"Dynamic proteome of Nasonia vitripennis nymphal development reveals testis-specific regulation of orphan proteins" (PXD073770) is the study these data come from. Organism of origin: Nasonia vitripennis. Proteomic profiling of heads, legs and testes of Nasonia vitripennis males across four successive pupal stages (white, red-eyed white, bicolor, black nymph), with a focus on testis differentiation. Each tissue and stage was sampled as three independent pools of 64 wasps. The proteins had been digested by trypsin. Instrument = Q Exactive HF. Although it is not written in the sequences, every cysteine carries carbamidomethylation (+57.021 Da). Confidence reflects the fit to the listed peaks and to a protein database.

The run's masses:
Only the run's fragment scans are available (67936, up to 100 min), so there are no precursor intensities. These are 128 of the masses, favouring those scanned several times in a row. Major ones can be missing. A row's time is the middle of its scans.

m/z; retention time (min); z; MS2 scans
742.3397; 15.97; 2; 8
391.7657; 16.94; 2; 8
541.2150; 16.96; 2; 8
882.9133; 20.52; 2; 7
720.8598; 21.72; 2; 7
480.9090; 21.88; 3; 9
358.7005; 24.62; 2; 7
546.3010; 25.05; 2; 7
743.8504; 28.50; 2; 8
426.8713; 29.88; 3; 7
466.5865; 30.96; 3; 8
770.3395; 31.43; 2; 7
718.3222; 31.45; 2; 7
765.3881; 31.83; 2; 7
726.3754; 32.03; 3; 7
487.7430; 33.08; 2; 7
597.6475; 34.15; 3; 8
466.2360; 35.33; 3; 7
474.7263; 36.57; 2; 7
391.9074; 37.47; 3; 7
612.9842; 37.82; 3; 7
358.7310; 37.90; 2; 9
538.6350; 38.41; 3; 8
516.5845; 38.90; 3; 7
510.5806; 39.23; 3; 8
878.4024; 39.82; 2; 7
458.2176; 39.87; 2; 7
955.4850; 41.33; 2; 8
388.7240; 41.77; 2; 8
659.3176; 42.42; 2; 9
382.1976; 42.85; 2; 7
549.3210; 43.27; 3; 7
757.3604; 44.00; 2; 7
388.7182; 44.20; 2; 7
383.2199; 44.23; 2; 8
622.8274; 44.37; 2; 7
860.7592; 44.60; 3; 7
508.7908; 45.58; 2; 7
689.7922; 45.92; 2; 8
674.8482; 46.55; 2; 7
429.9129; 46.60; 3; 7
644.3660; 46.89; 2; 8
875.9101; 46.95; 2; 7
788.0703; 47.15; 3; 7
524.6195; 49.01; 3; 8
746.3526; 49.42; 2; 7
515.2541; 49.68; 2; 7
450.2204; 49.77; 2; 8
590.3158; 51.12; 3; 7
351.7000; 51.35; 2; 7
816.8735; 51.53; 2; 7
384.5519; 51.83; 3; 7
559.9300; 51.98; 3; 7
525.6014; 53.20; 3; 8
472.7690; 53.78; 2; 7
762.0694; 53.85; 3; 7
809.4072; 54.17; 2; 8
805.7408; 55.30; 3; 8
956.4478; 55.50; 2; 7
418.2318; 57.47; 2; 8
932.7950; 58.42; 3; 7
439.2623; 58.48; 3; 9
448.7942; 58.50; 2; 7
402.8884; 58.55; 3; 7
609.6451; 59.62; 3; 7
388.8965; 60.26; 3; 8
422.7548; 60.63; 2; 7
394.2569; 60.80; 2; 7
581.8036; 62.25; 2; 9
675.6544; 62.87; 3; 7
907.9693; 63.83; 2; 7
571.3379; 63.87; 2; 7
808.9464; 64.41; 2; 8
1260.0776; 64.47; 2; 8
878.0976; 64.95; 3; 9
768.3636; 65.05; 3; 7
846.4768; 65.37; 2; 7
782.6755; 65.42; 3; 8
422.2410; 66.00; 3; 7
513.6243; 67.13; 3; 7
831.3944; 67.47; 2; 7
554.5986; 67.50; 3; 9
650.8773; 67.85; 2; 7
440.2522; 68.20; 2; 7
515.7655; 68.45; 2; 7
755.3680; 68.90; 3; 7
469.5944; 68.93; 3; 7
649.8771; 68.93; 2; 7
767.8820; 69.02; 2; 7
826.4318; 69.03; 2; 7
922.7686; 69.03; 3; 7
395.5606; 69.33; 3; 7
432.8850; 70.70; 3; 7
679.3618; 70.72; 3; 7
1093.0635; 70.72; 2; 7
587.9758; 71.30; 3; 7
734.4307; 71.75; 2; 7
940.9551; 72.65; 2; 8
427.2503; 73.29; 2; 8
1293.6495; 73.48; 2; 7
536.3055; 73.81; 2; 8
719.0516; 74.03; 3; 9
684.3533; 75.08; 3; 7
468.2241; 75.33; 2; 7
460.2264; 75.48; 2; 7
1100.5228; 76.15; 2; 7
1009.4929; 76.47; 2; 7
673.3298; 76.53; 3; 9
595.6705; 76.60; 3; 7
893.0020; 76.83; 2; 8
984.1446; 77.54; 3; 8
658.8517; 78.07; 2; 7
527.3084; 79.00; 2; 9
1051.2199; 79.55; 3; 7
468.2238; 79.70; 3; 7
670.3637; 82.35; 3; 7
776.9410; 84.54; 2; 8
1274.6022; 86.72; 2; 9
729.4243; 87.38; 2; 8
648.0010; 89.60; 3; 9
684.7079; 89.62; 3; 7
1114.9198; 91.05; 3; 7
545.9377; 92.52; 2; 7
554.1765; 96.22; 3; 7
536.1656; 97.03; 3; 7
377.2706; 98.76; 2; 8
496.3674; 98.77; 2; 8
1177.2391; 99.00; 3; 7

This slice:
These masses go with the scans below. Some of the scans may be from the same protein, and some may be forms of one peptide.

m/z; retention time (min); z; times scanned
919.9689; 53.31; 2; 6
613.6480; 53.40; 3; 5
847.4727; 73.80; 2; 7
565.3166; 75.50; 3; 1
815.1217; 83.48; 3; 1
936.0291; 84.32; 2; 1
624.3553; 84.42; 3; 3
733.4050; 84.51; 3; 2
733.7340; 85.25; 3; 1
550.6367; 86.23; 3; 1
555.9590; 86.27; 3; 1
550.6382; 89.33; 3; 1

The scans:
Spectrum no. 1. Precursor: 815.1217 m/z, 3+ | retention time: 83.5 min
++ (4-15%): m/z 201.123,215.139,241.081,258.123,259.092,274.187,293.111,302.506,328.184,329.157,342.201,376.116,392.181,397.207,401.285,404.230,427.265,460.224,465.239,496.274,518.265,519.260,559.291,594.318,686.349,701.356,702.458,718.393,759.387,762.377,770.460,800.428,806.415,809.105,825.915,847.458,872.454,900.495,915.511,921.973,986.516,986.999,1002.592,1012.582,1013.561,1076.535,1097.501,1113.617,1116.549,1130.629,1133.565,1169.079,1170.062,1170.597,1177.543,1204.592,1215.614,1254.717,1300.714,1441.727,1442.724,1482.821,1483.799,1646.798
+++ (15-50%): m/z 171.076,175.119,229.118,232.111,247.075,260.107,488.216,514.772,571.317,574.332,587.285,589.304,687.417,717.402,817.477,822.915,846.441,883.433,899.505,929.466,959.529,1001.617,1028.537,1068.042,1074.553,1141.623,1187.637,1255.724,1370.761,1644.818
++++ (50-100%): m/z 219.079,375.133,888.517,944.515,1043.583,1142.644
Peak identities: 1028.54 -> b9; 1074.55 -> y10; 1141.62 -> b10; 1187.64 -> y11; 929.47 -> b8; 846.44 -> y8; 589.30 -> y6; 1255.72 -> b11 isotope; 175.12 -> y1; 717.40 -> y7; 514.77 -> b9^2+; 571.32 -> b10^2+; 959.53 -> y9; 1254.72 -> b11; 404.23 -> y4; 1300.71 -> y12; 518.27 -> y5; 1482.82 -> b13; 701.36 -> b6; 800.43 -> b7; 465.24 -> b8^2+; 594.32 -> y11^2+; 328.18 -> internal VEV; 342.20 -> internal EVL; 1170.60 -> y11-NH3
Proposed sequence: SRLQSEVEVLIIDLEKANGTAR via the M+2 peak
Assignment confidence: 99%
Source protein: Paramyosin (100114679, A0A7M7H8N9)

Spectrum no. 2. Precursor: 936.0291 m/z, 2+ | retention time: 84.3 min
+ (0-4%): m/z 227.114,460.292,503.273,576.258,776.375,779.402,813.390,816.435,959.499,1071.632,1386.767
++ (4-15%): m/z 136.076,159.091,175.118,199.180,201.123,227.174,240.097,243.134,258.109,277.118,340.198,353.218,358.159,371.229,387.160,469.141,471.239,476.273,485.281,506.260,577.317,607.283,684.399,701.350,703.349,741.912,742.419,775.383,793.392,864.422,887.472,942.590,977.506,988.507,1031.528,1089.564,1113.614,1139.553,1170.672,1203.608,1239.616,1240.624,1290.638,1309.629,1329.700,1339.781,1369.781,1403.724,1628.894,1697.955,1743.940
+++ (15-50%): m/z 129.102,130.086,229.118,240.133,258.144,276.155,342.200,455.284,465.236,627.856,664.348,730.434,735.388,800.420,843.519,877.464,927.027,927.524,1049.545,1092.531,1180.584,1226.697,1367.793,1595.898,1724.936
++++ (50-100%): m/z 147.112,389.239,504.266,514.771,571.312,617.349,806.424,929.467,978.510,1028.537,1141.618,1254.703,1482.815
Peak identities: 1141.62 -> b10; 1482.82 -> b13; 1254.70 -> b11; 1028.54 -> b9; 504.27 -> y4; 514.77 -> b9^2+; 389.24 -> y3; 571.31 -> b10^2+; 617.35 -> y5; 147.11 -> y1; 929.47 -> b8; 276.16 -> y2; 129.10 -> y1-H2O; 258.14 -> y2-H2O; 1367.79 -> b12; 1724.94 -> b15; 730.43 -> y6; 627.86 -> b11^2+; 1595.90 -> b14; 130.09 -> y1-NH3; 342.20 -> internal EVL; 843.52 -> y7; 927.52 -> prec-H2O^2+ isotope; 465.24 -> b8^2+; 229.12 -> internal EV; 927.03 -> prec-H2O^2+; 800.42 -> b7; 455.28 -> internal EVLI; 701.35 -> b6; 201.12 -> internal EV-CO; 243.13 -> internal LE; 506.26 -> b9-NH3^2+; 684.40 -> b12^2+; 942.59 -> y8; 742.42 -> b13^2+ isotope; 358.16 -> internal EVE; 371.23 -> y3-H2O; 227.17 -> internal LI; 199.18 -> internal LI-CO; 741.91 -> b13^2+; 340.20 -> b3-NH3; 485.28 -> b4; 227.11 -> b2-NH3; 1071.63 -> y9; 1386.77 -> y12
Proposed sequence: SRLQSEVEVLIIDLEK
Assignment confidence: 99%
Source protein: Paramyosin (100114679, A0A7M7H8N9)
Probable second peptide in the scan: EKLCYVALDFEQEMATAAASTSLEK, 3+, precursor 935.78. Ions: 476.27 -> y4; 577.32 -> y5; 664.35 -> y6; 735.39 -> y7; 793.39 -> b6; 806.42 -> y8; 864.42 -> b7; 877.46 -> y9; 977.51 -> b8; 978.51 -> y10; 1049.55 -> y11; 1092.53 -> b9; 1180.58 -> y12; 1309.63 -> y13

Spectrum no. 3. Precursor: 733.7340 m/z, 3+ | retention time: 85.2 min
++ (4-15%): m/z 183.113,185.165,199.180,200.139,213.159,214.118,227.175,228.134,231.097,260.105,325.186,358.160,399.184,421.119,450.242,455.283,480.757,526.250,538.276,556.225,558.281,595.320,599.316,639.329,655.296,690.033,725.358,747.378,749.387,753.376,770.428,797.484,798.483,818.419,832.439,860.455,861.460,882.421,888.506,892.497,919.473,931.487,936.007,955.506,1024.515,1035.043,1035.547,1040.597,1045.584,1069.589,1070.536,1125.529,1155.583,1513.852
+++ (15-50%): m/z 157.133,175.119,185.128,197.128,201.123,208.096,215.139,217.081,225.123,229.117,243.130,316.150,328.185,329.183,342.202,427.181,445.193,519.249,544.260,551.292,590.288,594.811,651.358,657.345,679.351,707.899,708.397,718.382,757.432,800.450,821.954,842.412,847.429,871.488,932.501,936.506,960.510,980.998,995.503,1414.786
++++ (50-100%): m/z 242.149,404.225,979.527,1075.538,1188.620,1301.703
Peak identities: 1188.62 -> y11; 242.15 -> b2; 1075.54 -> y10; 979.53 -> y18^2+; 1301.70 -> y12; 404.23 -> y4; 225.12 -> b2-NH3; 229.12 -> internal EV; 1414.79 -> y13; 445.19 -> internal SEVE; 821.95 -> y15^2+; 590.29 -> y6; 718.38 -> y7; 757.43 -> y14^2+; 708.40 -> y13^2+ isotope; 217.08 -> internal SE; 175.12 -> y1; 960.51 -> y9; 871.49 -> y16^2+; 707.90 -> y13^2+; 201.12 -> internal EV-CO; 847.43 -> y8; 342.20 -> internal EVL; 316.15 -> internal SEV; 594.81 -> y11^2+; 651.36 -> y12^2+; 936.51 -> y17^2+ isotope; 328.19 -> internal VEV; 329.18 -> b3; 519.25 -> y5; 1035.55 -> y19-NH3^2+ isotope; 936.01 -> y17^2+; 1513.85 -> y14; 199.18 -> internal LI-CO; 358.16 -> internal EVE; 455.28 -> internal EVLI; 213.16 -> internal VL; 227.18 -> internal LI; 538.28 -> y10^2+; 200.14 -> internal KA; 480.76 -> y9^2+; 1035.04 -> y19-NH3^2+; 185.17 -> internal VL-CO
Proposed sequence: LQSEVEVLIIDLEKAN[Deamidated]GTAR
Assignment confidence: 99%
Source protein: Paramyosin (100114679, A0A7M7H8N9)

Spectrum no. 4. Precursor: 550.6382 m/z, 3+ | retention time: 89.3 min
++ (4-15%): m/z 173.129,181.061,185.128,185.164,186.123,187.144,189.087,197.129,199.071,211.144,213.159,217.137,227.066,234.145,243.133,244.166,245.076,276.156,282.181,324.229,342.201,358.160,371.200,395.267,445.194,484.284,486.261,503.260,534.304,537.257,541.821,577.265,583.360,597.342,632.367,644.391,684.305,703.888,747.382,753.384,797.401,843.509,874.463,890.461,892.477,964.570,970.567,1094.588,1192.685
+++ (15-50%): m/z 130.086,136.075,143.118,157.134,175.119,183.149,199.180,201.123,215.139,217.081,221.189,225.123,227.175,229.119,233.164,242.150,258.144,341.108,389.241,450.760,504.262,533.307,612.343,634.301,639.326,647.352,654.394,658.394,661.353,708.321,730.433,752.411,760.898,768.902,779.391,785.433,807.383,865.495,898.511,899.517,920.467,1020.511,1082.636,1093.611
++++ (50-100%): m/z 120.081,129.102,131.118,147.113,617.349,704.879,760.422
Against scan 2, the neutral mass is about 221.15 Da lighter. The peaks in common include that scan's y1, y2, y3, y4, y5, y6 and y7. Moved by the same mass: scan 2's b8 to 708.32 (b6 here), b9 to 807.38 (b7 here), b10 to 920.47 (b8 here).
Peak identities: 704.88 -> y12^2+; 129.10 -> y1-H2O; 617.35 -> y5; 147.11 -> y1; 807.38 -> b7; 708.32 -> b6; 242.15 -> b2; 730.43 -> y6; 920.47 -> b8; 389.24 -> y3; 504.26 -> y4; 130.09 -> y1-NH3; 225.12 -> b2-NH3; 1093.61 -> y9; 768.90 -> y13^2+; 661.35 -> y11^2+; 779.39 -> a7; 258.14 -> y2-H2O; 358.16 -> internal DLE; 276.16 -> y2; 486.26 -> y4-H2O; 342.20 -> internal IID; 1192.69 -> y10; 892.48 -> a8; 843.51 -> y7
Proposed sequence: LQSEVEVLIIDLEK and a sodium ion in place of a proton (+21.982 Da), position not fixed by the fragments
Assignment confidence: 90%
Source protein: Paramyosin (100114679, A0A7M7H8N9)

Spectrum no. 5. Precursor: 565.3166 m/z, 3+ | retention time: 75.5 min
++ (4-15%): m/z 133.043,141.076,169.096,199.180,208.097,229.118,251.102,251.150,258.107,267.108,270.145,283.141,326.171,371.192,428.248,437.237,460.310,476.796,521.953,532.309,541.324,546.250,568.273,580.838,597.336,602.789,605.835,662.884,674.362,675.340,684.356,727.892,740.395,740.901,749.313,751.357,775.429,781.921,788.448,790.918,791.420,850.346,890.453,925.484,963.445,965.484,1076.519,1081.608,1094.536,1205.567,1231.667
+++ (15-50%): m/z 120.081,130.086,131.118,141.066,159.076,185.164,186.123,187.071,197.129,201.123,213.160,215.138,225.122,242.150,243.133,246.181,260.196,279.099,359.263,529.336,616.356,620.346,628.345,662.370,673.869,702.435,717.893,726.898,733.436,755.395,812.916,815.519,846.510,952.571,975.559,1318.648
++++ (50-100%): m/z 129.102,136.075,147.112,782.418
Peak identities: 147.11 -> y1; 129.10 -> y1-H2O; 782.42 -> y13-NH3^2+; 726.90 -> y12^2+; 242.15 -> b2; 130.09 -> y1-NH3; 717.89 -> y12-H2O^2+; 246.18 -> y2; 815.52 -> y7; 225.12 -> b2-NH3; 702.44 -> y6; 952.57 -> y8; 662.37 -> y11^2+; 359.26 -> y3; 1318.65 -> b11-NH3; 1081.61 -> y9; 476.80 -> y8^2+; 541.32 -> y9^2+; 1205.57 -> b10-NH3; 791.42 -> y13^2+ isotope; 532.31 -> y9-H2O^2+; 781.92 -> y13-H2O^2+; 790.92 -> y13^2+; 605.84 -> y10^2+; 371.19 -> b3; 602.79 -> b10-H2O^2+; 597.34 -> y10-NH3^2+
Proposed sequence: IQELEEHIETLLVK
Assignment confidence: 99%
Source protein: Paramyosin (100114679, A0A7M7H8N9)
Probable second peptide in the scan: ADYDAGKELLCTVLK, 3+, precursor 565.96. Ions: 187.07 -> b2; 260.20 -> y2; 460.31 -> y4; 620.35 -> y5; 846.51 -> y7; 1076.52 -> b10

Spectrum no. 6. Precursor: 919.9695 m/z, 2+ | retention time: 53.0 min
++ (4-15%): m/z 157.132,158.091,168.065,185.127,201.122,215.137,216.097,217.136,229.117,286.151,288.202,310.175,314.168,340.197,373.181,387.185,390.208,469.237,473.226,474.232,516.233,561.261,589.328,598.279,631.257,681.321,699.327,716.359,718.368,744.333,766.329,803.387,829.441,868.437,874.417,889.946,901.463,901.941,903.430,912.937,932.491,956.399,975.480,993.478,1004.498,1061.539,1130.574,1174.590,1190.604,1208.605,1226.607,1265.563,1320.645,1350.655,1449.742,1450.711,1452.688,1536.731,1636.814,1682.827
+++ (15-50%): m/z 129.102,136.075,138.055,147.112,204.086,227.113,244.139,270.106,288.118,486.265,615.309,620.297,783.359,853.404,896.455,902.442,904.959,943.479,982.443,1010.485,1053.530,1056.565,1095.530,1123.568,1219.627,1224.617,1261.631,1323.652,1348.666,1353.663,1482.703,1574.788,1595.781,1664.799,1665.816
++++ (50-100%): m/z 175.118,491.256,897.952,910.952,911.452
Peak identities: 911.45 -> prec-NH3^2+; 910.95 -> prec-H2O^2+; 491.26 -> y4; 175.12 -> y1; 1348.67 -> b11; 1224.62 -> y10; 486.27 -> b4; 1353.66 -> y11; 227.11 -> b2-NH3; 1010.49 -> y8; 615.31 -> b5; 1595.78 -> y13; 783.36 -> y6; 244.14 -> b2; 1056.57 -> b9; 136.08 -> imm. Y; 1665.82 -> b14 isotope; 1219.63 -> b10; 1664.80 -> b14; 1123.57 -> y9; 943.48 -> b8; 1482.70 -> y12; 896.46 -> y7; 620.30 -> y5; 286.15 -> y2-NH3; 829.44 -> b7; 716.36 -> b6; 390.21 -> y3; 340.20 -> b3-NH3; 373.18 -> y3-NH3; 474.23 -> y4-NH3; 216.10 -> internal SQ; 158.09 -> y1-NH3; 1536.73 -> b13; 473.23 -> internal LEET; 699.33 -> b6-NH3; 766.33 -> y6-NH3; 469.24 -> b4-NH3; 215.14 -> internal TI; 1636.81 -> a14; 598.28 -> b5-NH3
Proposed sequence: SRLEETINLYETSQR
Assignment confidence: 99%
Source protein: Paramyosin (100114679, A0A7M7H8N9)

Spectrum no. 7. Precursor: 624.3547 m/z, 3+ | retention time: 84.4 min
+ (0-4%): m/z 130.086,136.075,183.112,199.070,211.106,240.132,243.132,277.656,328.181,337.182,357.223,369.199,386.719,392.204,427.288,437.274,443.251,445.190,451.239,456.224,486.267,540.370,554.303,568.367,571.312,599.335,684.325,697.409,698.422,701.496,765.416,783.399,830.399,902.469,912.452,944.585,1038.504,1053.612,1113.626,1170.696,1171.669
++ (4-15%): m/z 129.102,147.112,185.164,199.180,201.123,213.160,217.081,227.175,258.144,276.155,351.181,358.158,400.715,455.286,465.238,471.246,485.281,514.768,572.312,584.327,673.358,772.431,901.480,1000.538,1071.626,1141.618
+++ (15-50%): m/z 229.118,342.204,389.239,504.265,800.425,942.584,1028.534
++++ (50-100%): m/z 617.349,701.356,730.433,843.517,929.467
Same neutral mass as scan 2, at another charge and at about the same time. The peaks in common include scan 2's y2, y3, y4, y5, y6, y7, y8 and y9.
Peak identities: 929.47 -> b8; 730.43 -> y6; 617.35 -> y5; 701.36 -> b6; 843.52 -> y7; 1028.53 -> b9; 800.43 -> b7; 504.27 -> y4; 942.58 -> y8; 229.12 -> internal EV; 389.24 -> y3; 199.18 -> internal LI-CO; 1141.62 -> b10; 485.28 -> b4; 1071.63 -> y9; 455.29 -> internal EVLI; 201.12 -> internal EV-CO; 465.24 -> b8^2+; 276.16 -> y2; 227.18 -> internal LI; 185.16 -> internal VL-CO; 147.11 -> y1; 772.43 -> a7; 1000.54 -> a9; 471.25 -> internal IDLE; 673.36 -> a6; 129.10 -> y1-H2O; 514.77 -> b9^2+; 258.14 -> y2-H2O; 351.18 -> b6^2+; 572.31 -> b5; 217.08 -> internal SE; 213.16 -> internal VL; 400.72 -> b7^2+; 358.16 -> internal EVE; 1113.63 -> a10; 199.07 -> internal SE-H2O; 130.09 -> y1-NH3; 243.13 -> internal LE; 1053.61 -> y9-H2O; 357.22 -> b3; 783.40 -> b7-NH3; 445.19 -> internal SEVE; 392.20 -> b7-NH3^2+; 1170.70 -> y10; 599.34 -> y5-H2O; 684.33 -> b6-NH3; 571.31 -> b10^2+; 277.66 -> b5-H2O^2+; 554.30 -> b5-H2O; 211.11 -> internal EV-H2O
Proposed sequence: SRLQSEVEVLIIDLEK
Assignment confidence: 99%
Source protein: Paramyosin (100114679, A0A7M7H8N9)

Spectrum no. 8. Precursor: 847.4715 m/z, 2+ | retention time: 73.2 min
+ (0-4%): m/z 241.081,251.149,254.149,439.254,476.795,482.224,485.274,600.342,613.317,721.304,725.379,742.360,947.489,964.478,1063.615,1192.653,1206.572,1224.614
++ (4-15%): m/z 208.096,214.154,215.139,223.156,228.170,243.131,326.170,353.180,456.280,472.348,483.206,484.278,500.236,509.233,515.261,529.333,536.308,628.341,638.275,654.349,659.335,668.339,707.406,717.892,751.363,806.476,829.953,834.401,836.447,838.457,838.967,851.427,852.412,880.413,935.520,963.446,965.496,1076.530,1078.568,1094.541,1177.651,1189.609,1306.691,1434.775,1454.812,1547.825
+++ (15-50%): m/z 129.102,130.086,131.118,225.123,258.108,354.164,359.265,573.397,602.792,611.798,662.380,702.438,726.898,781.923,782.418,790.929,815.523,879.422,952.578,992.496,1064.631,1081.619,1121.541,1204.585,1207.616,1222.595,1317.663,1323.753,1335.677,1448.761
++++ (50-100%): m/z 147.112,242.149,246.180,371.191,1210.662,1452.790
The same neutral mass as scan 5, at another charge, but 2 min earlier. Recurring here: scan 5's y6, y7, y8, y8^2+, y9, y11^2+, y12^2+ and y13^2+.
Peak identities: 242.15 -> b2; 371.19 -> b3; 147.11 -> y1; 246.18 -> y2; 1452.79 -> y12; 1210.66 -> y10; 952.58 -> y8; 1081.62 -> y9; 782.42 -> y13-NH3^2+; 1448.76 -> b12; 130.09 -> y1-NH3; 1323.75 -> y11; 1335.68 -> b11; 129.10 -> y1-H2O; 1222.60 -> b10; 225.12 -> b2-NH3; 879.42 -> b7; 702.44 -> y6; 1317.66 -> b11-H2O; 815.52 -> y7; 359.27 -> y3; 726.90 -> y12^2+; 1121.54 -> b9; 992.50 -> b8; 611.80 -> b10^2+; 258.11 -> internal QE; 790.93 -> y13^2+; 573.40 -> y5; 1204.59 -> b10-H2O; 354.16 -> b3-NH3; 781.92 -> y13-H2O^2+; 602.79 -> b10-H2O^2+; 662.38 -> y11^2+; 1547.83 -> b13; 484.28 -> b4; 717.89 -> y12-H2O^2+; 472.35 -> y4; 851.43 -> a7; 1434.78 -> y12-H2O; 215.14 -> internal TL; 228.17 -> y2-H2O; 500.24 -> internal QELE; 838.97 -> prec-NH3^2+; 668.34 -> b11^2+; 214.15 -> a2; 659.34 -> b11-H2O^2+; 509.23 -> internal LEEH; 353.18 -> b3-H2O; 456.28 -> a4; 223.16 -> internal HI-CO; 838.46 -> prec-H2O^2+; 742.36 -> b6; 251.15 -> internal HI; 1192.65 -> y10-H2O; 613.32 -> b5; 476.80 -> y8^2+; 1063.62 -> y9-H2O
Proposed sequence: IQELEEHIETLLVK
Assignment confidence: 99%
Source protein: Paramyosin (100114679, A0A7M7H8N9)

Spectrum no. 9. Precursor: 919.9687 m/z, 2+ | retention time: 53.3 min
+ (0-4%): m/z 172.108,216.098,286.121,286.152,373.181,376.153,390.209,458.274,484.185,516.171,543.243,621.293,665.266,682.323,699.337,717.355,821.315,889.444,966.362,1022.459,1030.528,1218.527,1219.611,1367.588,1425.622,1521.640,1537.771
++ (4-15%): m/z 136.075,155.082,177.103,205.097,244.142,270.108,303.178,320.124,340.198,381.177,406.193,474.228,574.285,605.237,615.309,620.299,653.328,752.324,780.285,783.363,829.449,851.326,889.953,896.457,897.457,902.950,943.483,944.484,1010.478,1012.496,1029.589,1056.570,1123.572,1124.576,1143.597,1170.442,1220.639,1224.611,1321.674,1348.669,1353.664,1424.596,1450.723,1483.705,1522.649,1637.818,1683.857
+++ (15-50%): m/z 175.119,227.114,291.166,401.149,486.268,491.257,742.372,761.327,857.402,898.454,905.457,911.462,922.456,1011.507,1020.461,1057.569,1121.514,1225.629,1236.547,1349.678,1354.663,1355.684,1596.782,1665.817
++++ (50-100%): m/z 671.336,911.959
Same precursor as scan 6 and at about the same time. Recurring here: that scan's y4, y5, y6, y7, y8, y9, y10 and y11.
Peak identities: 911.96 -> prec-NH3^2+ isotope; 911.46 -> prec-NH3^2+; 491.26 -> y4; 175.12 -> y1; 227.11 -> b2-NH3; 486.27 -> b4; 615.31 -> b5; 1010.48 -> y8; 244.14 -> b2; 1224.61 -> y10; 783.36 -> y6; 897.46 -> y7 isotope; 620.30 -> y5; 1348.67 -> b11; 944.48 -> b8 isotope; 896.46 -> y7; 943.48 -> b8; 474.23 -> y4-NH3; 829.45 -> b7; 340.20 -> b3-NH3; 1056.57 -> b9; 1353.66 -> y11; 303.18 -> y2; 136.08 -> imm. Y; 1123.57 -> y9; 458.27 -> a4; 699.34 -> b6-NH3; 373.18 -> y3-NH3; 286.15 -> y2-NH3; 390.21 -> y3
Proposed sequence: SRLEETINLYETSQR
Assignment confidence: 99%
Source protein: Paramyosin (100114679, A0A7M7H8N9)
Probable second peptide in the scan: GFDPGMDTYDAPPADGSK, 2+, precursor 920.89. Ions: 205.10 -> b2; 291.17 -> y3; 320.12 -> b3; 406.19 -> y4; 574.29 -> y6; 605.24 -> b6; 671.34 -> y7; 742.37 -> y8; 821.32 -> b8; 857.40 -> y9; 1020.46 -> y10; 1121.51 -> y11; 1170.44 -> b11; 1424.60 -> y14

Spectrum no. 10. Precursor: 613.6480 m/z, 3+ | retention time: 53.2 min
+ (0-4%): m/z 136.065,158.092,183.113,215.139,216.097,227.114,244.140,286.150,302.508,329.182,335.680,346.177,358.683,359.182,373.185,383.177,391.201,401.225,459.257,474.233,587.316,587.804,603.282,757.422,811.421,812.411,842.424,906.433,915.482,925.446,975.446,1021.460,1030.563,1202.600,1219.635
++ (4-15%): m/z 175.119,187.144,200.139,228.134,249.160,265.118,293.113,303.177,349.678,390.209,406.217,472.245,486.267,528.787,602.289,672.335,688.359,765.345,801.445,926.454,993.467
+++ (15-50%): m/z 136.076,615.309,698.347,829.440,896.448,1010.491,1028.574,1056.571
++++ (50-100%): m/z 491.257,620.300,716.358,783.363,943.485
Same neutral mass as scan 9, at another charge and at about the same time. The peaks in common include that scan's y1, y2, y3, y4, y5, y6, y7 and y8.
Peak identities: 783.36 -> y6; 620.30 -> y5; 943.49 -> b8; 491.26 -> y4; 716.36 -> b6; 136.08 -> imm. Y; 829.44 -> b7; 1010.49 -> y8; 698.35 -> b6-H2O; 1056.57 -> b9; 896.45 -> y7; 615.31 -> b5; 1028.57 -> a9; 390.21 -> y3; 200.14 -> internal IN-CO; 602.29 -> y5-H2O; 228.13 -> internal IN; 801.45 -> a7; 486.27 -> b4; 175.12 -> y1; 528.79 -> b9^2+; 688.36 -> a6; 926.45 -> b8-NH3; 993.47 -> y8-NH3; 265.12 -> internal YE-CO; 187.14 -> internal TI-CO; 293.11 -> internal YE; 472.25 -> b8^2+; 303.18 -> y2; 349.68 -> b6-H2O^2+; 406.22 -> b7-H2O^2+; 474.23 -> y4-NH3; 1202.60 -> b10-NH3; 286.15 -> y2-NH3; 244.14 -> b2; 812.41 -> b7-NH3; 373.19 -> y3-NH3; 358.68 -> b6^2+; 383.18 -> y6-H2O^2+; 215.14 -> internal TI; 1219.64 -> b10; 158.09 -> y1-NH3; 329.18 -> internal TIN; 216.10 -> internal SQ; 587.32 -> a5; 227.11 -> b2-NH3
Proposed sequence: SRLEETINLYETSQR
Assignment confidence: 99%
Source protein: Paramyosin (100114679, A0A7M7H8N9)

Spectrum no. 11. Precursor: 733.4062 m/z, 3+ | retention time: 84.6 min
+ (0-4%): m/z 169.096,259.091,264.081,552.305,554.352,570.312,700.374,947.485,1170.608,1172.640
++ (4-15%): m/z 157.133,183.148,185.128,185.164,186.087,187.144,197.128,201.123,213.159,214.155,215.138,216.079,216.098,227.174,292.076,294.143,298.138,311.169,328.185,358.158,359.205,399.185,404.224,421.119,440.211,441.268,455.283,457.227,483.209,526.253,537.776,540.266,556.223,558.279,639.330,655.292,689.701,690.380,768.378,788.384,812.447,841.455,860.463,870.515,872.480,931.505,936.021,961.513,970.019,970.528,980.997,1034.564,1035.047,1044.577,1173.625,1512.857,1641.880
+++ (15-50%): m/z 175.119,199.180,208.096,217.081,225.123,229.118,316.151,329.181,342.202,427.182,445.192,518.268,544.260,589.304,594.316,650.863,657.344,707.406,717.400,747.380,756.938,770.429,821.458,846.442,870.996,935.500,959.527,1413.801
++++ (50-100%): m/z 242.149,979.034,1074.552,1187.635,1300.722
Against scan 3, this peptide measures about 0.98 Da lighter. The peaks in common include that scan's b2, b3, y1 and y4. Shifted by that mass: that scan's y5 to 518.27, y6 to 589.30, y7 to 717.40, y8 to 846.44, y9 to 959.53.
Peak identities: 1187.64 -> y11; 242.15 -> b2; 979.03 -> y18^2+; 1074.55 -> y10; 1300.72 -> y12; 225.12 -> b2-NH3; 1413.80 -> y13; 821.46 -> y15^2+; 445.19 -> internal SEVE; 846.44 -> y8; 959.53 -> y9; 717.40 -> y7; 707.41 -> y13^2+; 756.94 -> y14^2+; 589.30 -> y6; 229.12 -> internal EV; 871.00 -> y16^2+; 217.08 -> internal SE; 342.20 -> internal EVL; 594.32 -> y11^2+; 316.15 -> internal SEV; 650.86 -> y12^2+; 175.12 -> y1; 199.18 -> internal LI-CO; 518.27 -> y5; 329.18 -> b3; 328.19 -> internal VEV; 359.21 -> y7^2+; 970.53 -> y18-NH3^2+; 201.12 -> internal EV-CO; 455.28 -> internal EVLI; 227.17 -> internal LI; 1512.86 -> y14; 298.14 -> internal SEV-H2O; 214.16 -> a2; 970.02 -> y18-H2O^2+; 440.21 -> b4-H2O; 812.45 -> y15-H2O^2+; 441.27 -> internal VEVL; 404.22 -> y4; 213.16 -> internal VL; 457.23 -> internal EVEV; 358.16 -> internal EVE; 537.78 -> y10^2+; 186.09 -> internal AN; 185.16 -> internal VL-CO; 216.10 -> internal QS; 768.38 -> b7-NH3; 540.27 -> b5-NH3; 311.17 -> b3-H2O; 1170.61 -> y11-NH3; 700.37 -> y7-NH3
Proposed sequence: LQSEVEVLIIDLEKANGTAR
Assignment confidence: 99%
Source protein: Paramyosin (100114679, A0A7M7H8N9)

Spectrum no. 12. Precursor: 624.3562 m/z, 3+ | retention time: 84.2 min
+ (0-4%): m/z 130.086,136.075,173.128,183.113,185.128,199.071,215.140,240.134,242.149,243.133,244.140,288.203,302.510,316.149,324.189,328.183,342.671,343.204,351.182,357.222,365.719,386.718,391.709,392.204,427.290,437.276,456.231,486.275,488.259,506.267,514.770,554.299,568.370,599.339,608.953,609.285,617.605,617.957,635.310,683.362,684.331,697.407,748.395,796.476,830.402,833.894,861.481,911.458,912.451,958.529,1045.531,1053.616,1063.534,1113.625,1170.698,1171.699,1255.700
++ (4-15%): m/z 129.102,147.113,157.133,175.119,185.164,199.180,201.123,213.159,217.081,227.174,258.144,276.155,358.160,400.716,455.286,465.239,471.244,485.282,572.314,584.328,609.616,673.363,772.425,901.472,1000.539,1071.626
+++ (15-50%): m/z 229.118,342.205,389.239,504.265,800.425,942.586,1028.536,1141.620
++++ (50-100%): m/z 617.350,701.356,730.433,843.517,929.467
The same neutral mass as scan 2, in a different charge state and at about the same time. Shared peaks include scan 2's y2, y3, y4, y5, y6, y7, y8 and y9.
Peak identities: 929.47 -> b8; 730.43 -> y6; 617.35 -> y5; 701.36 -> b6; 843.52 -> y7; 1028.54 -> b9; 800.43 -> b7; 504.27 -> y4; 942.59 -> y8; 229.12 -> internal EV; 1141.62 -> b10; 389.24 -> y3; 199.18 -> internal LI-CO; 1071.63 -> y9; 201.12 -> internal EV-CO; 455.29 -> internal EVLI; 901.47 -> a8; 227.17 -> internal LI; 276.16 -> y2; 485.28 -> b4; 465.24 -> b8^2+; 258.14 -> y2-H2O; 129.10 -> y1-H2O; 572.31 -> b5; 1000.54 -> a9; 147.11 -> y1; 471.24 -> internal IDLE; 673.36 -> a6; 400.72 -> b7^2+; 185.16 -> internal VL-CO; 217.08 -> internal SE; 772.43 -> a7; 213.16 -> internal VL; 358.16 -> internal EVE; 351.18 -> b6^2+; 1113.63 -> a10; 514.77 -> b9^2+; 130.09 -> y1-NH3; 1053.62 -> y9-H2O; 316.15 -> internal SEV; 456.23 -> b8-H2O^2+; 244.14 -> b2; 554.30 -> b5-H2O; 243.13 -> internal LE; 242.15 -> internal LQ; 391.71 -> b7-H2O^2+; 199.07 -> internal SE-H2O; 1171.70 -> y10 isotope; 392.20 -> b7-NH3^2+; 684.33 -> b6-NH3; 365.72 -> y6^2+; 599.34 -> y5-H2O; 215.14 -> internal LE-CO; 342.67 -> b6-NH3^2+; 911.46 -> b8-H2O; 1170.70 -> y10; 357.22 -> b3
Proposed sequence: SRLQSEVEVLIIDLEK
Assignment confidence: 99%
Source protein: Paramyosin (100114679, A0A7M7H8N9)

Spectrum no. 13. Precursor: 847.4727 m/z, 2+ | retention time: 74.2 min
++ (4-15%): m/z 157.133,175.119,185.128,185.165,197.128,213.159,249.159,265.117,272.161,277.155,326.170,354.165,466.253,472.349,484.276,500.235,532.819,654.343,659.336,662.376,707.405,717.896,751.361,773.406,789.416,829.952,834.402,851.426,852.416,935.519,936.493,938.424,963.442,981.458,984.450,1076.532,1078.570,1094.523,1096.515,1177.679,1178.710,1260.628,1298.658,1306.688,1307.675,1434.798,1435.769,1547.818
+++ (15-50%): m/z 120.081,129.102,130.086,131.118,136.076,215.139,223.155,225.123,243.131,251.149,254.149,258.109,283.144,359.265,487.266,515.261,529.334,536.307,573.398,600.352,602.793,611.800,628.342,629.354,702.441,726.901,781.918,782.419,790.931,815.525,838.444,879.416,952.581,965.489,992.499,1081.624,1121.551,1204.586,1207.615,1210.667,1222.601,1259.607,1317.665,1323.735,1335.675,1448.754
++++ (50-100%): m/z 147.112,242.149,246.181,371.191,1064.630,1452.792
The same precursor as scan 8. Shared peaks include scan 8's y7, y8, y9, y10, y11^2+, y12, y12^2+ and y13^2+.
Peak identities: 242.15 -> b2; 371.19 -> b3; 147.11 -> y1; 246.18 -> y2; 1452.79 -> y12; 129.10 -> y1-H2O; 1210.67 -> y10; 952.58 -> y8; 782.42 -> y13-NH3^2+; 1081.62 -> y9; 1448.75 -> b12; 130.09 -> y1-NH3; 726.90 -> y12^2+; 702.44 -> y6; 225.12 -> b2-NH3; 1335.68 -> b11; 815.53 -> y7; 1222.60 -> b10; 1317.67 -> b11-H2O; 359.27 -> y3; 251.15 -> internal HI; 602.79 -> b10-H2O^2+; 258.11 -> internal QE; 790.93 -> y13^2+; 879.42 -> b7; 611.80 -> b10^2+; 992.50 -> b8; 1204.59 -> b10-H2O; 1121.55 -> b9; 573.40 -> y5; 781.92 -> y13-H2O^2+; 223.16 -> internal HI-CO; 215.14 -> internal TL; 717.90 -> y12-H2O^2+; 354.17 -> b3-NH3; 662.38 -> y11^2+; 659.34 -> b11-H2O^2+; 484.28 -> b4; 851.43 -> a7; 1547.82 -> b13; 1307.68 -> a11; 213.16 -> internal LV; 472.35 -> y4; 1435.77 -> y12-NH3; 500.24 -> internal QELE; 197.13 -> internal TL-H2O; 185.17 -> internal LV-CO
Proposed sequence: IQELEEHIETLLVK
Assignment confidence: 99%
Source protein: Paramyosin (100114679, A0A7M7H8N9)

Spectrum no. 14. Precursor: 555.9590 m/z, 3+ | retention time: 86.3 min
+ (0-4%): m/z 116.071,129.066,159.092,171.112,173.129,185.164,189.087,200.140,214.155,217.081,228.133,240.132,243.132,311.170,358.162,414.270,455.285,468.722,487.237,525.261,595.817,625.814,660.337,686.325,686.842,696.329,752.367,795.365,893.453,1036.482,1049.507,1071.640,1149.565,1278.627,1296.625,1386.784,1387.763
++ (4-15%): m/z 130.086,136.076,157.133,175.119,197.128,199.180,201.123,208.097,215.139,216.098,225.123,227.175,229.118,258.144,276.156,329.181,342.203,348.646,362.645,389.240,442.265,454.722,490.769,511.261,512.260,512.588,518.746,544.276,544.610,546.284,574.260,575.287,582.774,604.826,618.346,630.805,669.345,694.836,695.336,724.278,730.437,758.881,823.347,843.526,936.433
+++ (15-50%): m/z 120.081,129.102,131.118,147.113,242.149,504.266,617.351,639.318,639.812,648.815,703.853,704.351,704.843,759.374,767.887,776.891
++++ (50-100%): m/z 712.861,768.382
Against scan 4, the neutral mass is about 15.96 Da heavier. The peaks in common include scan 4's b2, y1, y2, y3, y4, y5, y6 and y7. Shifted by that mass, divided by the ion's charge: scan 4's b6 to 724.28, b7 to 823.35, b8 to 936.43, y11^2+ to 669.35, y12^2+ to 712.86.
Peak identities: 712.86 -> y12^2+; 768.38 -> y13-NH3^2+; 704.35 -> y12-NH3^2+; 703.85 -> y12-H2O^2+; 776.89 -> y13^2+; 767.89 -> y13-H2O^2+; 129.10 -> y1-H2O; 147.11 -> y1; 242.15 -> b2; 504.27 -> y4; 617.35 -> y5; 225.12 -> b2-NH3; 130.09 -> y1-NH3; 730.44 -> y6; 329.18 -> b3; 389.24 -> y3; 201.12 -> internal EV-CO; 823.35 -> b7; 258.14 -> y2-H2O; 604.83 -> y10^2+; 843.53 -> y7; 276.16 -> y2; 199.18 -> internal LI-CO; 215.14 -> internal LE-CO; 229.12 -> internal EV; 936.43 -> b8; 227.18 -> internal LI; 669.35 -> y11^2+; 216.10 -> internal QS; 342.20 -> internal IID; 724.28 -> b6; 546.28 -> y9-H2O^2+; 595.82 -> y10-H2O^2+; 358.16 -> internal DLE; 189.09 -> internal SE-CO; 660.34 -> y11-H2O^2+; 217.08 -> internal SE; 455.29 -> internal LIID; 487.24 -> y4-NH3; 243.13 -> internal LE; 311.17 -> b3-H2O; 214.16 -> a2; 1049.51 -> b9
Proposed sequence: LQSEVEVLIIDLEK and a calcium ion in place of two protons (+37.947 Da), position not fixed by the fragments
Assignment confidence: 90%
Source protein: Paramyosin (100114679, A0A7M7H8N9)

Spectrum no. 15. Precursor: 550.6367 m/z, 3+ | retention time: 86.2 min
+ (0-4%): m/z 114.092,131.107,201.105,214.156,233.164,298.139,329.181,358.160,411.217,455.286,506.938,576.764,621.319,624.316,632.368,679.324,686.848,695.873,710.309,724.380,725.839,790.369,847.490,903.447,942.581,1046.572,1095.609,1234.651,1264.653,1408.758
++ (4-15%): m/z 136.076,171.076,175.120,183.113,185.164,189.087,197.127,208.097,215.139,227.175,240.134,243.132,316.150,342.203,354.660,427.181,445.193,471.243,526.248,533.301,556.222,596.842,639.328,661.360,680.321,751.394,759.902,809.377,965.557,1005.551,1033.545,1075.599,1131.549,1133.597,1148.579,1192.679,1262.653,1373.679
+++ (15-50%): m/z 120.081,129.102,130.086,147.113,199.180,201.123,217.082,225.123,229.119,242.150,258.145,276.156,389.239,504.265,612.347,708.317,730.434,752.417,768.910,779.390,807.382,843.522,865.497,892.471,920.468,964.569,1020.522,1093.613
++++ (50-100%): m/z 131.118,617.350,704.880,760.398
The same precursor as scan 4, but 3 min earlier. Shared peaks include scan 4's y5, y6, y7, y9, y10, y11^2+, y12^2+ and y13^2+.
Peak identities: 704.88 -> y12^2+; 617.35 -> y5; 760.40 -> y13-NH3^2+; 708.32 -> b6; 807.38 -> b7; 730.43 -> y6; 147.11 -> y1; 504.27 -> y4; 920.47 -> b8; 242.15 -> b2; 389.24 -> y3; 217.08 -> internal SE; 129.10 -> y1-H2O; 768.91 -> y13^2+; 130.09 -> y1-NH3; 1093.61 -> y9; 225.12 -> b2-NH3; 199.18 -> internal LI-CO; 276.16 -> y2; 258.15 -> y2-H2O; 779.39 -> a7; 843.52 -> y7; 229.12 -> internal EV; 201.12 -> internal EV-CO; 892.47 -> a8; 1192.68 -> y10; 189.09 -> internal SE-CO; 342.20 -> internal IID; 759.90 -> y13-H2O^2+; 596.84 -> y10^2+; 316.15 -> internal SEV; 661.36 -> y11^2+; 227.18 -> internal LI; 1033.55 -> b9; 215.14 -> internal LE-CO; 471.24 -> internal IDLE; 680.32 -> a6; 243.13 -> internal LE; 1005.55 -> a9; 1075.60 -> y9-H2O; 695.87 -> y12-H2O^2+; 903.45 -> b8-NH3; 942.58 -> y8; 298.14 -> internal SEV-H2O; 455.29 -> internal LIID; 358.16 -> internal DLE; 214.16 -> a2; 329.18 -> b3; 1408.76 -> y12
Proposed sequence: LQSEVEVLIIDLEK + a sodium ion in place of a proton (+21.982 Da) (site open)
Assignment confidence: 90%
Source protein: Paramyosin (100114679, A0A7M7H8N9)

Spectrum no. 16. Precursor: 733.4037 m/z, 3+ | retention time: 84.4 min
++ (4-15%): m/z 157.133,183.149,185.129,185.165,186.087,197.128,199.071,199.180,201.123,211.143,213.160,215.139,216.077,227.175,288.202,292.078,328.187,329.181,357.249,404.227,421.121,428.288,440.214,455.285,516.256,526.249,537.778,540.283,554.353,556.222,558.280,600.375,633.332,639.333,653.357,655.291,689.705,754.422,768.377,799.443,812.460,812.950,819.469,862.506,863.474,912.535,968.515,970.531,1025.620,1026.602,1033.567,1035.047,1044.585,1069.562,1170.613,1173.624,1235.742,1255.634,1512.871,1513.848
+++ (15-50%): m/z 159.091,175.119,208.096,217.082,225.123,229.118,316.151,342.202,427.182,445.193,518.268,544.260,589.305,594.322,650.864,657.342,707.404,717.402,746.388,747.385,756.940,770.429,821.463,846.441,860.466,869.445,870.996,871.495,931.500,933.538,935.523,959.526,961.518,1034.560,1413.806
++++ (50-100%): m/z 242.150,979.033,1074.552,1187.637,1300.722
The same precursor as scan 11 and at about the same time. Shared peaks include that scan's y12^2+, y13, y13^2+, y14, y14^2+, y15^2+, y16^2+ and y18^2+.
Peak identities: 1187.64 -> y11; 242.15 -> b2; 979.03 -> y18^2+; 1074.55 -> y10; 1300.72 -> y12; 821.46 -> y15^2+; 225.12 -> b2-NH3; 1413.81 -> y13; 707.40 -> y13^2+; 959.53 -> y9; 445.19 -> internal SEVE; 756.94 -> y14^2+; 589.31 -> y6; 846.44 -> y8; 871.50 -> y16^2+ isotope; 717.40 -> y7; 229.12 -> internal EV; 871.00 -> y16^2+; 316.15 -> internal SEV; 650.86 -> y12^2+; 217.08 -> internal SE; 342.20 -> internal EVL; 935.52 -> y17^2+; 594.32 -> y11^2+; 175.12 -> y1; 518.27 -> y5; 201.12 -> internal EV-CO; 328.19 -> internal VEV; 329.18 -> b3; 199.18 -> internal LI-CO; 1512.87 -> y14; 455.29 -> internal EVLI; 186.09 -> internal AN; 968.52 -> b18-NH3^2+; 812.46 -> y15-H2O^2+; 213.16 -> internal VL; 537.78 -> y10^2+; 768.38 -> b7-NH3; 227.18 -> internal LI; 404.23 -> y4; 812.95 -> y15-NH3^2+; 185.17 -> internal VL-CO; 1170.61 -> y11-NH3; 199.07 -> internal SE-H2O; 440.21 -> b4-H2O
Proposed sequence: LQSEVEVLIIDLEKANGTAR
Assignment confidence: 99%
Source protein: Paramyosin (100114679, A0A7M7H8N9)
Probable second peptide in the scan: SREIFLSQPILLELEAPLK, 3+, precursor 732.76. Ions: 357.25 -> y3; 428.29 -> y4; 633.33 -> b5; 912.54 -> y8; 1025.62 -> y9

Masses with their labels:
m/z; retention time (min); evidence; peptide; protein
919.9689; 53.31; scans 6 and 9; SRLEETINLYETSQR; Paramyosin (A0A7M7H8N9)
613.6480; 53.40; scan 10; SRLEETINLYETSQR; Paramyosin (A0A7M7H8N9)
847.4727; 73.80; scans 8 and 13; IQELEEHIETLLVK; Paramyosin (A0A7M7H8N9)
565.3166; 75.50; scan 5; IQELEEHIETLLVK; Paramyosin (A0A7M7H8N9)
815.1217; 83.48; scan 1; SRLQSEVEVLIIDLEKANGTAR via the M+2 peak; Paramyosin (A0A7M7H8N9)
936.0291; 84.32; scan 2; SRLQSEVEVLIIDLEK; Paramyosin (A0A7M7H8N9)
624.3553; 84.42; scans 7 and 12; SRLQSEVEVLIIDLEK; Paramyosin (A0A7M7H8N9)
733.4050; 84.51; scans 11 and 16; LQSEVEVLIIDLEKANGTAR; Paramyosin (A0A7M7H8N9)
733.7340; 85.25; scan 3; LQSEVEVLIIDLEKAN[Deamidated]GTAR; Paramyosin (A0A7M7H8N9)
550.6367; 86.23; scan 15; LQSEVEVLIIDLEK with a sodium ion in place of a proton (+21.982 Da) (unlocalised); Paramyosin (A0A7M7H8N9)
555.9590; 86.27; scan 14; LQSEVEVLIIDLEK + a calcium ion in place of two protons (+37.947 Da) (site open); Paramyosin (A0A7M7H8N9)
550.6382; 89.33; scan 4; LQSEVEVLIIDLEK with a sodium ion in place of a proton (+21.982 Da); the site is not settled; Paramyosin (A0A7M7H8N9)

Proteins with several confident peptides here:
- Scans 1, 2, 3, 4, 5, 6, 7, 8, 9, 10, 11, 12, 13, 14, 15 and 16: 6 peptides of Paramyosin (100114679, A0A7M7H8N9). These scans cover residues 325-338, 347-368 and 386-400 of its 877 residues.